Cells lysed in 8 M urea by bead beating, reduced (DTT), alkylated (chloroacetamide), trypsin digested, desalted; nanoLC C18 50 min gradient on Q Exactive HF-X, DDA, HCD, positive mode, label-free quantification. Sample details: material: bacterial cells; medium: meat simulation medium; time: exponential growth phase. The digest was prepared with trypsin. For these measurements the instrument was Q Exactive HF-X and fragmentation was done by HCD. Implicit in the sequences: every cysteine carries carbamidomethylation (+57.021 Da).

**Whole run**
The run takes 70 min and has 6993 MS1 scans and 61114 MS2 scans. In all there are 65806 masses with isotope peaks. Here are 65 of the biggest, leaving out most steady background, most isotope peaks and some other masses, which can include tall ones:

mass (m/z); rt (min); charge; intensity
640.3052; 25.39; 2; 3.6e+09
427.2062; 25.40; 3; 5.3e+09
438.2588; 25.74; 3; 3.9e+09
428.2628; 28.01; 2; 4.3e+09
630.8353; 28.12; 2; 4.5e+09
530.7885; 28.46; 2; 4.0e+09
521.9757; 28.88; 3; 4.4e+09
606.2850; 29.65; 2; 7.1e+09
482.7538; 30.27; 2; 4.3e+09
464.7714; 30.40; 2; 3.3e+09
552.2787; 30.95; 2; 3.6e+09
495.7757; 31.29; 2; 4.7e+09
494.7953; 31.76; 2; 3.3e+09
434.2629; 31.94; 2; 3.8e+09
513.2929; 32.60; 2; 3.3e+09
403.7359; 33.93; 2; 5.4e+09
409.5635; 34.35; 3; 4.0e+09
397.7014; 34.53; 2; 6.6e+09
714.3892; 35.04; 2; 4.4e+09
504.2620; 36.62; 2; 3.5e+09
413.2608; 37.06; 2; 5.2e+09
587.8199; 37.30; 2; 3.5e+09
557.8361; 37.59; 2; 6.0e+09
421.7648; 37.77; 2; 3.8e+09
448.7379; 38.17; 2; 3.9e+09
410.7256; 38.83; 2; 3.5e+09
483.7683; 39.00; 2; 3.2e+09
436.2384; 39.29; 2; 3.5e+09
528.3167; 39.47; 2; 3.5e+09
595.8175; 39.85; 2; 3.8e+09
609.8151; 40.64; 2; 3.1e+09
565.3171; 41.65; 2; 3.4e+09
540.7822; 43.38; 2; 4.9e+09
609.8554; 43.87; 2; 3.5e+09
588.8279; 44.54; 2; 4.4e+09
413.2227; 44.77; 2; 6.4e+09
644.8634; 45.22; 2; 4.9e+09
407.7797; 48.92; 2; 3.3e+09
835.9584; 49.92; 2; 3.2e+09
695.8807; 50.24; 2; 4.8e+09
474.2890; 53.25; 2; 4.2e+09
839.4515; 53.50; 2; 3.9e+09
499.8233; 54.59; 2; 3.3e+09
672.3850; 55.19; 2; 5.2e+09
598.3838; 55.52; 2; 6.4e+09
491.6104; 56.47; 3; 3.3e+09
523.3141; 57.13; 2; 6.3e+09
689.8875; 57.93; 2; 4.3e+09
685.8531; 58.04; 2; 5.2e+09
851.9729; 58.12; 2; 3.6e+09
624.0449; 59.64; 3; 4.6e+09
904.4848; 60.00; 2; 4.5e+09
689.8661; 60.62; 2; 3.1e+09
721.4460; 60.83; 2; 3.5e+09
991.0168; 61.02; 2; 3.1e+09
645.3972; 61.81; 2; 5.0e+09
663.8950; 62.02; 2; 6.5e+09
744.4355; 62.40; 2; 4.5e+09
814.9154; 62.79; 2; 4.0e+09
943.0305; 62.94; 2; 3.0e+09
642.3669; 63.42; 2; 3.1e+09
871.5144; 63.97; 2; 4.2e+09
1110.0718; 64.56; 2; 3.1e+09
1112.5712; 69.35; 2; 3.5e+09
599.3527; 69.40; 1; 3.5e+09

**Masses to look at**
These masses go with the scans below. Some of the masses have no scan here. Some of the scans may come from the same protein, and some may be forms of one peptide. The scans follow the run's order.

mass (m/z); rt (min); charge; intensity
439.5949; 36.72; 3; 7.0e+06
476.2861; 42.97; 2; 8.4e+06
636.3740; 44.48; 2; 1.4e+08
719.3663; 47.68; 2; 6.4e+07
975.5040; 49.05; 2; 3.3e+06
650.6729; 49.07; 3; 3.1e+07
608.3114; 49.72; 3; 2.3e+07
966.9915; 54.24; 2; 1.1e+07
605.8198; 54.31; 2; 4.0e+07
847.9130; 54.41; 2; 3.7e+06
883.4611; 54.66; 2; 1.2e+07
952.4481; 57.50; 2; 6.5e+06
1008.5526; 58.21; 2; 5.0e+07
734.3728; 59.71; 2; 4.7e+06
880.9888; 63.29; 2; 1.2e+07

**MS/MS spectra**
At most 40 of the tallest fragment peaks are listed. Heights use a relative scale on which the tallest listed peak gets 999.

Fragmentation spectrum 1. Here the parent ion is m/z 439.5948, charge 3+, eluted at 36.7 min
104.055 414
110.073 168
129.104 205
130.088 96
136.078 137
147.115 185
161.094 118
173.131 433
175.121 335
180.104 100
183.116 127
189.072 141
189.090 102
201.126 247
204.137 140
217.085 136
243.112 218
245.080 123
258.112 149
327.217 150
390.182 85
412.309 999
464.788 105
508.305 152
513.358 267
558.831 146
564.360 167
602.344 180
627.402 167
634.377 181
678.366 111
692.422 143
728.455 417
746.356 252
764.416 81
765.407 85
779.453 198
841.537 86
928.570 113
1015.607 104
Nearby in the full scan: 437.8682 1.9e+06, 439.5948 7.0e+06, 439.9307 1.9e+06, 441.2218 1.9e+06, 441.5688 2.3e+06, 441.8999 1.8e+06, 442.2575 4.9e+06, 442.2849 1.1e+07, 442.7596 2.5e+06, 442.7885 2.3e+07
Annotated peaks: 175.121 [y1] | 513.358 [y4] | 627.402 [y5] | 728.455 [y6] | 841.537 [y7] | 928.570 [y8] | 464.788 [y8^2+] | 1015.607 [y9] | 508.305 [y9^2+] | 558.831 [y10^2+] | 602.344 [y11^2+] | 201.126 [b2] | 183.116 [b2-H2O] | 173.131 [a2]
Leading candidate: ISTSSITNPIKR (99%)
Protein: MarR family transcriptional regulator (CKN69_05925, A0A2R8A379)

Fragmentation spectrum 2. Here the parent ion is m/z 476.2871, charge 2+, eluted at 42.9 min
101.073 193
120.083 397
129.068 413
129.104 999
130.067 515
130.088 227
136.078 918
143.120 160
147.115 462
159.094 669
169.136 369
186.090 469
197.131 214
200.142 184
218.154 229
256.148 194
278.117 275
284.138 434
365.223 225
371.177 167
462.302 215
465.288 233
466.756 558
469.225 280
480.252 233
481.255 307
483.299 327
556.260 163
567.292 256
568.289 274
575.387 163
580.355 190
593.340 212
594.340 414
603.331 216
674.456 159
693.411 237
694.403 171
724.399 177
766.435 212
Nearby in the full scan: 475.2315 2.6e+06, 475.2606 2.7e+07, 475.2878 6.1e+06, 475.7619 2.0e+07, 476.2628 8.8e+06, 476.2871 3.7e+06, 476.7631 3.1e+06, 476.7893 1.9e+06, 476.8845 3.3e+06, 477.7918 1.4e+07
Annotated peaks: 147.115 [y1] | 575.387 [y5] | 674.456 [y6] | 278.117 [b2] | 130.088 [y1-NH3] | 136.078 [Imm-Y]
Leading candidate: YNVITLTK (35%)
Protein: MarR family transcriptional regulator (CKN69_05925, A0A2R8A379), if the peptide is right

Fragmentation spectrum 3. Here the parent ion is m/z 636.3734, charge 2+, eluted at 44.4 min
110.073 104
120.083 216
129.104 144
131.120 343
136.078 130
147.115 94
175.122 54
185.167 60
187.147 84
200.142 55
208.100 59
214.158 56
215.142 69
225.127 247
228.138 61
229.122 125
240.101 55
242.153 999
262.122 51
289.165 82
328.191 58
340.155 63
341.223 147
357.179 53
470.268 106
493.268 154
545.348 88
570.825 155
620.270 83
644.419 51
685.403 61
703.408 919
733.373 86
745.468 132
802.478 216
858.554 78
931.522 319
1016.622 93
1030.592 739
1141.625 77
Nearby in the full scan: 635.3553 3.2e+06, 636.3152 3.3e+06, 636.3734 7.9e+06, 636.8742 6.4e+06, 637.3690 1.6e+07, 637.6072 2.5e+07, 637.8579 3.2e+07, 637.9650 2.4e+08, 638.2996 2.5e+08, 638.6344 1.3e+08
Annotated peaks: 147.115 [y1] | 493.268 [y5] | 703.408 [y7] | 802.478 [y8] | 931.522 [y9] | 1030.592 [y10] | 242.153 [b2] | 341.223 [b3] | 470.268 [b4] | 129.104 [y1-H2O] | 685.403 [y7-H2O] | 1141.625 [y11-NH3] | 570.825 [y11-H2O^2+] | 225.127 [b2-NH3] | 214.158 [a2] | 200.142 [int(QV-CO)] | 228.138 [int(QV)] | 229.122 [int(VE)] | 328.191 [int(VEV)] | 357.179 [int(QVE)]
Leading candidate: IQVEVPIGSTTK (99%)
Protein: Endolytic murein transglycosylase (mltG, A0A7Z8CXL3)

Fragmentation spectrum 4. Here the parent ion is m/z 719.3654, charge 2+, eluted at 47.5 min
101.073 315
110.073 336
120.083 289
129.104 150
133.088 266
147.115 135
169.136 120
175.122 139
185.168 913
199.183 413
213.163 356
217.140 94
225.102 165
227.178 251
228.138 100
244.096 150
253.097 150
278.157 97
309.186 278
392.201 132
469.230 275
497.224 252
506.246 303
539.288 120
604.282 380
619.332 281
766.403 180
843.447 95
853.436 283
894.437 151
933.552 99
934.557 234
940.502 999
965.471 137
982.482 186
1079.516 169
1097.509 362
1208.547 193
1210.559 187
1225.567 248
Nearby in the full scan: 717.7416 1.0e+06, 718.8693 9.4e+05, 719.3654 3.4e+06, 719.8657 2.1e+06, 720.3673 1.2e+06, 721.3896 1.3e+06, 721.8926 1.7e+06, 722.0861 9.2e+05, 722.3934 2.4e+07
Annotated peaks: 147.115 [y1] | 278.157 [y2] | 392.201 [y3] | 506.246 [y4] | 619.332 [y5] | 766.403 [y6] | 853.436 [y7] | 982.482 [y8] | 1097.509 [y9] | 1225.567 [y10] | 213.163 [b2] | 129.104 [y1-H2O] | 1208.547 [y10-NH3] | 604.282 [y10-H2O^2+] | 185.168 [a2] | 228.138 [int(VQ)] | 244.096 [int(QD)] | 101.073 [Imm-Q] | 120.083 [Imm-F]
Leading candidate: LVQDESFLNNMK (99%)
Protein: Endolytic murein transglycosylase (mltG, A0A7Z8CXL3)
Probable second peptide in the scan: LIMNASIEMEGTK/2 at m/z 718.87, with 227.178 [b2] | 894.437 [y8] | 965.471 [y9] | 1079.516 [y10] | 1210.559 [y11]

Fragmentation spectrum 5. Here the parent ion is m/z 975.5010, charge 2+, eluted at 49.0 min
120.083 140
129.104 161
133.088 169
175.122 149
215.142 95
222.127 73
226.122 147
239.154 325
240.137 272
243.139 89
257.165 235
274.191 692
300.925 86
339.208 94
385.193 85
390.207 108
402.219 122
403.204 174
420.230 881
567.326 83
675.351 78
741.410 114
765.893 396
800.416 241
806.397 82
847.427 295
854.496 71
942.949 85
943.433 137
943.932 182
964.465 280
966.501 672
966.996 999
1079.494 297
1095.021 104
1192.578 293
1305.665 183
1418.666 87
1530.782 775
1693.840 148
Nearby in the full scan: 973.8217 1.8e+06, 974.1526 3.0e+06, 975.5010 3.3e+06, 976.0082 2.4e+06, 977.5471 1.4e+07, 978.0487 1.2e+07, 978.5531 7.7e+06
Annotated peaks: 175.122 [y1] | 274.191 [y2] | 675.351 [y6] | 806.397 [y7] | 964.465 [y9] | 1079.494 [y10] | 1192.578 [y11] | 1305.665 [y12] | 1530.782 [y14] | 765.893 [y14^2+] | 1693.840 [y15] | 847.427 [y15^2+] | 257.165 [b2] | 420.230 [b3] | 239.154 [b2-H2O] | 240.137 [b2-NH3] | 402.219 [b3-H2O] | 403.204 [b3-NH3] | 741.410 [b6-NH3] | 854.496 [b7-NH3] | 966.501 [parent-H2O^2+] | 966.996 [parent-NH3^2+] | 226.122 [int(PQ)] | 339.208 [int(PQL)] | 567.326 [int(PQLLD)]
Leading candidate: QKYPQLLDSAMNATDVR (99%)
Protein: Endolytic murein transglycosylase (mltG, A0A7Z8CXL3)

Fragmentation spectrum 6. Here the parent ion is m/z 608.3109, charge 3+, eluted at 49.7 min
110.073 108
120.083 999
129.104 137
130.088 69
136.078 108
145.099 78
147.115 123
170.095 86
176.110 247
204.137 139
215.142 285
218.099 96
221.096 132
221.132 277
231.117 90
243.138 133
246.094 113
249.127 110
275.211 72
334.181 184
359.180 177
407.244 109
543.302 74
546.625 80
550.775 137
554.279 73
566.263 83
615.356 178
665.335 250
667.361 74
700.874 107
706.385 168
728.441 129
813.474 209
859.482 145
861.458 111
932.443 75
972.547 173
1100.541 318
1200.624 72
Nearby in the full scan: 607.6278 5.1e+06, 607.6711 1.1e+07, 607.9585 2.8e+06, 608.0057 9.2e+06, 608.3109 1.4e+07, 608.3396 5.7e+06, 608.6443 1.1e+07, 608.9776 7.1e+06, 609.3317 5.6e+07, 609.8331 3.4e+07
Annotated peaks: 147.115 [y1] | 275.211 [y2] | 932.443 [y7] | 1100.541 [y9] | 550.775 [y9^2+] | 243.138 [b2] | 129.104 [y1-H2O] | 130.088 [y1-NH3] | 215.142 [a2] | 334.181 [int(GYL)] | 120.083 [Imm-F] | 136.078 [Imm-Y]
Leading candidate: LEGYLFPATYDYDKK (90%)
Protein: Endolytic murein transglycosylase (mltG, A0A7Z8CXL3)

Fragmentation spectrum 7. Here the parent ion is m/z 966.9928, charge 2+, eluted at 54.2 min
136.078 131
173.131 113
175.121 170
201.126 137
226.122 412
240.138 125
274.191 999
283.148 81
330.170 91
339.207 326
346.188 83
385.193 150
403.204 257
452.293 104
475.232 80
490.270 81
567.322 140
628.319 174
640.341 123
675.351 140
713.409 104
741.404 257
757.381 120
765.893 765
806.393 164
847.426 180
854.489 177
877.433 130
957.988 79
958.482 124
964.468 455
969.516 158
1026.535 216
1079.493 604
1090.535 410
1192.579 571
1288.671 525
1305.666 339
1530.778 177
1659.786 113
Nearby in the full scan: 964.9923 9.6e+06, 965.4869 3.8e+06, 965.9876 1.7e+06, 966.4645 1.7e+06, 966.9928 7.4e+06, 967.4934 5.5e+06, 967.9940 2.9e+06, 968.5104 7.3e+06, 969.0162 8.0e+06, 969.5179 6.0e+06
Against scan 5, this peptide measures about 17.02 Da lighter. Recurring here: that scan's y7, y9, y10, y11, y12, y14, y14^2+ and y15^2+. Moved by the same mass: scan 5's b3 to 403.204.
Annotated peaks: 175.121 [y1] | 274.191 [y2] | 490.270 [y4] | 675.351 [y6] | 806.393 [y7] | 877.433 [y8] | 964.468 [y9] | 1079.493 [y10] | 1192.579 [y11] | 1305.666 [y12] | 1530.778 [y14] | 765.893 [y14^2+] | 847.426 [y15^2+] | 240.138 [b2] | 403.204 [b3] | 628.319 [b5] | 741.404 [b6] | 854.489 [b7] | 969.516 [b8] | 1659.786 [b15] | 757.381 [y14-NH3^2+] | 385.193 [b3-H2O] | 713.409 [a6] | 957.988 [parent-H2O^2+] | 958.482 [parent-NH3^2+] | 226.122 [int(PQ)] | 339.207 [int(PQL)] | 452.293 [int(PQLL)] | 567.322 [int(PQLLD)] | 136.078 [Imm-Y]
Leading candidate: [Gln->pyro-Glu]-QKYPQLLDSAMNATDVR (99%)
Protein: Endolytic murein transglycosylase (mltG, A0A7Z8CXL3)

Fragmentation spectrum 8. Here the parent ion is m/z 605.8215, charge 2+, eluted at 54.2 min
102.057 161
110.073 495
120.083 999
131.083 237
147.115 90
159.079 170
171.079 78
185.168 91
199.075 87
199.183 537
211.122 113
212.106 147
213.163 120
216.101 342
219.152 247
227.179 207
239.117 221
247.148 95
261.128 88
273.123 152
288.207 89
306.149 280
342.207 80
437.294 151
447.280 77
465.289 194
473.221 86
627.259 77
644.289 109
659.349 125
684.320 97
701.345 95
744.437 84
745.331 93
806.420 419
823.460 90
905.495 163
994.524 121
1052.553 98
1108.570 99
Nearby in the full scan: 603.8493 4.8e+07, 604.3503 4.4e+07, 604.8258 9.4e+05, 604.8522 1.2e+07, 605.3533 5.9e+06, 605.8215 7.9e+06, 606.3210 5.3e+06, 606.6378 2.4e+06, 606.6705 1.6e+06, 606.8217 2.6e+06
Annotated peaks: 147.115 [y1] | 659.349 [y5] | 806.420 [y6] | 905.495 [y7] | 1052.553 [y8] | 159.079 [b2] | 306.149 [b3] | 131.083 [a2] | 120.083 [Imm-F]
Leading candidate: SAFVFSYYVK (99%)
Protein: Endolytic murein transglycosylase (mltG, A0A7Z8CXL3)

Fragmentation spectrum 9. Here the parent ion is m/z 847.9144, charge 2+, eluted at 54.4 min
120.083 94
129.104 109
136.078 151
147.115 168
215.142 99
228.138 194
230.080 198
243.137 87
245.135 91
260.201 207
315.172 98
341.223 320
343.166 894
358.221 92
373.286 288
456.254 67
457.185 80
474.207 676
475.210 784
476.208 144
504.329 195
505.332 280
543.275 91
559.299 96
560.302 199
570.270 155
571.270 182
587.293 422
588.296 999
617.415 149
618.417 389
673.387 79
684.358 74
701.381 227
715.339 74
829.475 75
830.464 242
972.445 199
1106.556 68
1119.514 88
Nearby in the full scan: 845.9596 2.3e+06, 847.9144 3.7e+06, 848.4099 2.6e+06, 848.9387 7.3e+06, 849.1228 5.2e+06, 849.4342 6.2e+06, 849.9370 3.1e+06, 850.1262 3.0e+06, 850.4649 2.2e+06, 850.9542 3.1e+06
Against scan 6, this peptide measures about 128.10 Da lighter. The peaks in common include that scan's b2 and y1. Shifted by that mass: that scan's y9 to 972.445 (y8 here).
Annotated peaks: 147.115 [y1] | 972.445 [y8] | 1119.514 [y9] | 243.137 [b2] | 215.142 [a2] | 120.083 [Imm-F] | 136.078 [Imm-Y]
Leading candidate: LEGYLFPATYDYDK (90%)
Protein: Endolytic murein transglycosylase (mltG, A0A7Z8CXL3)

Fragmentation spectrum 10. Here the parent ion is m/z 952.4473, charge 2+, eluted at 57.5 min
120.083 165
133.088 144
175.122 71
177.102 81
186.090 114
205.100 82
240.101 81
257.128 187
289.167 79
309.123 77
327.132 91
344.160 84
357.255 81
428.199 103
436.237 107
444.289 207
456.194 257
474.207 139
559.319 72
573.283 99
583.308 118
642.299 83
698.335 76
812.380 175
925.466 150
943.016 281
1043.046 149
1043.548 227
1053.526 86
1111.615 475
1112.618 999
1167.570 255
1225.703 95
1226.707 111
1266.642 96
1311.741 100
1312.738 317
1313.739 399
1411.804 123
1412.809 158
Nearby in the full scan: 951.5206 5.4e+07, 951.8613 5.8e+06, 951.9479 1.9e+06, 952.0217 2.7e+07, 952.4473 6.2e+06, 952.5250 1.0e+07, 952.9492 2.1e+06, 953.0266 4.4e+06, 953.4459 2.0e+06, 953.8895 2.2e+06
Annotated peaks: 175.122 [y1] | 289.167 [y2] | 436.237 [y3] | 583.308 [y4] | 698.335 [y5] | 812.380 [y6] | 925.466 [y7] | 1053.526 [y8] | 1167.570 [y9] | 1266.642 [y10] | 205.100 [b2] | 177.102 [a2] | 120.083 [Imm-F]
Leading candidate: GFSTDEVNQLNDFFNR isolated at M+1 (99%)
Protein: MarR family transcriptional regulator (CKN69_05925, A0A2R8A379)

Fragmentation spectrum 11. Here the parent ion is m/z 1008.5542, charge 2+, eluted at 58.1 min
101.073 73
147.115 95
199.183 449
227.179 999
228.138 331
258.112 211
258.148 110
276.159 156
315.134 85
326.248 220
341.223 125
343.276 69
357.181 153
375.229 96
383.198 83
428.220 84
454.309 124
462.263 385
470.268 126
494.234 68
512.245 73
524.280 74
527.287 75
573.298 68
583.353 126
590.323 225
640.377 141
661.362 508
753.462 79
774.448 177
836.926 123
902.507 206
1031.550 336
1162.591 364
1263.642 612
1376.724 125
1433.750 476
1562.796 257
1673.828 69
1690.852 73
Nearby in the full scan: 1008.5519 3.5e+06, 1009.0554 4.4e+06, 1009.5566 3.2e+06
Annotated peaks: 147.115 [y1] | 276.159 [y2] | 375.229 [y3] | 462.263 [y4] | 590.323 [y5] | 661.362 [y6] | 774.448 [y7] | 902.507 [y8] | 1031.550 [y9] | 1162.591 [y10] | 1263.642 [y11] | 1376.724 [y12] | 1433.750 [y13] | 1562.796 [y14] | 1690.852 [y15] | 227.179 [b2] | 326.248 [b3] | 454.309 [b4] | 583.353 [b5] | 640.377 [b6] | 753.462 [b7] | 258.148 [y2-H2O] | 573.298 [y5-NH3] | 1673.828 [y15-NH3] | 836.926 [y15-H2O^2+] | 199.183 [a2] | 228.138 [int(VQ)] | 258.112 [int(QE)] | 315.134 [int(QEG)] | 341.223 [int(LVQ)] | 357.181 [int(VQE)] | 428.220 [int(QEGL)] | 470.268 [int(LVQE)] | 101.073 [Imm-Q]
Leading candidate: ILVQEGLTMEQIAQSVEK (99%)
Protein: Endolytic murein transglycosylase (mltG, A0A7Z8CXL3)

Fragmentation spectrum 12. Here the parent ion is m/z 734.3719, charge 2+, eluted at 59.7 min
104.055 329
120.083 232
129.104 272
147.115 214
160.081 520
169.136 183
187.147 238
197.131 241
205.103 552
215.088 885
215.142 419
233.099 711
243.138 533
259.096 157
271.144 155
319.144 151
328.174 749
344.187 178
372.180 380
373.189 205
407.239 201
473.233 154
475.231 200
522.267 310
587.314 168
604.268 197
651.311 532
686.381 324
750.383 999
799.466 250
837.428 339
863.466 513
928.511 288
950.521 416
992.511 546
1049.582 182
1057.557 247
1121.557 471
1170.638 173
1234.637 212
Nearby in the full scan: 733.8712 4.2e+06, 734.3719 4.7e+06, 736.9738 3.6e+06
Annotated peaks: 147.115 [y1] | 407.239 [y3] | 522.267 [y4] | 651.311 [y5] | 750.383 [y6] | 863.466 [y7] | 992.511 [y8] | 1121.557 [y9] | 1234.637 [y10] | 233.099 [b2] | 475.231 [b4] | 604.268 [b5] | 129.104 [y1-H2O] | 587.314 [y5-CH4SO] | 686.381 [y6-CH4SO] | 799.466 [y7-CH4SO] | 928.511 [y8-CH4SO] | 1057.557 [y9-CH4SO] | 1170.638 [y10-CH4SO] | 215.088 [b2-H2O] | 328.174 [b3-H2O] | 205.103 [a2] | 187.147 [int(TL-CO)] | 197.131 [int(TL-H2O)] | 215.142 [int(TL)] | 243.138 [int(LE)] | 259.096 [int(EE)] | 344.187 [int(TLE)] | 372.180 [int(LEE)] | 473.233 [int(TLEE)] | 104.055 [Imm-M]
Leading candidate: MTLEEIVEDM[Oxidation]IK isolated at M+1 (99%)
Protein: Endolytic murein transglycosylase (mltG, A0A7Z8CXL3)

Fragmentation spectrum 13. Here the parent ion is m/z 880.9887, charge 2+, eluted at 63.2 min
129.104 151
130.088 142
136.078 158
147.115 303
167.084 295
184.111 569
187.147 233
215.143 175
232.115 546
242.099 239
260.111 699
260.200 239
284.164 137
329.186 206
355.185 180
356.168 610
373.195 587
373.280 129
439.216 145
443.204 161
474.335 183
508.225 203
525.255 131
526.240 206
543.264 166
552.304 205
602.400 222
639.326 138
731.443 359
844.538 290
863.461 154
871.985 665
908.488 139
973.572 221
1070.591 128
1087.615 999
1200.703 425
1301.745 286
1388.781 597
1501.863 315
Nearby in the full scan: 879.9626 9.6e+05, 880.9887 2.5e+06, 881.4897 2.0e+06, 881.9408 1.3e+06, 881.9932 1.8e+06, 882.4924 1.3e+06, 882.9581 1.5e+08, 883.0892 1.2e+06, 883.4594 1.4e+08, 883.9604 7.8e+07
Annotated peaks: 147.115 [y1] | 260.200 [y2] | 474.335 [y4] | 602.400 [y5] | 731.443 [y6] | 973.572 [y8] | 1087.615 [y9] | 1200.703 [y10] | 1301.745 [y11] | 1388.781 [y12] | 1501.863 [y13] | 260.111 [b2] | 373.195 [b3] | 129.104 [y1-H2O] | 130.088 [y1-NH3] | 1070.591 [y9-NH3] | 242.099 [b2-H2O] | 355.185 [b3-H2O] | 356.168 [b3-NH3] | 443.204 [b4-NH3] | 543.264 [b5-H2O] | 232.115 [a2] | 871.985 [parent-H2O^2+] | 187.147 [int(TI-CO)] | 215.143 [int(TI)] | 329.186 [int(TIN)]
Leading candidate: QMLSTINEIEQTLIK (99%)
Protein: MarR family transcriptional regulator (CKN69_05925, A0A2R8A379)

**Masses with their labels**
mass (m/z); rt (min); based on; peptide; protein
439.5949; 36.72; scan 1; ISTSSITNPIKR; MarR family transcriptional regulator (A0A2R8A379)
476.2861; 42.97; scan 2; YNVITLTK (only a guess); MarR family transcriptional regulator (A0A2R8A379), if the peptide is right
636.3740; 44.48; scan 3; IQVEVPIGSTTK; mltG
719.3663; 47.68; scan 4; LVQDESFLNNMK; mltG
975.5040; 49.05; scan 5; QKYPQLLDSAMNATDVR; mltG
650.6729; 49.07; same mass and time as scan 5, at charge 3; QKYPQLLDSAMNATDVR; mltG
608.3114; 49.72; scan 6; LEGYLFPATYDYDKK; mltG
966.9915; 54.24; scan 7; [Gln->pyro-Glu]-QKYPQLLDSAMNATDVR; mltG
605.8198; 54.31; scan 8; SAFVFSYYVK; mltG
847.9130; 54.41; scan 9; LEGYLFPATYDYDK; mltG
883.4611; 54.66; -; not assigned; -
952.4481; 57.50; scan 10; GFSTDEVNQLNDFFNR isolated at M+1; MarR family transcriptional regulator (A0A2R8A379)
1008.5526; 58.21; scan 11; ILVQEGLTMEQIAQSVEK; mltG
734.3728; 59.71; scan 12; MTLEEIVEDM[Oxidation]IK isolated at M+1; mltG
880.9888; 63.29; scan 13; QMLSTINEIEQTLIK; MarR family transcriptional regulator (A0A2R8A379)

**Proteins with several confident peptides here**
- Scans 1, 10 and 13: 3 peptides of MarR family transcriptional regulator (CKN69_05925, A0A2R8A379). These scans cover residues 60-71 and 104-134 of its 170 residues. Scan 2 may belong here too.
- Scans 3, 4, 5, 6, 7, 8, 9, 11 and 12: 8 peptides of Endolytic murein transglycosylase (mltG, A0A7Z8CXL3). These scans cover residues 74-85, 99-108, 150-167, 179-207 and 210-236 of its 383 residues.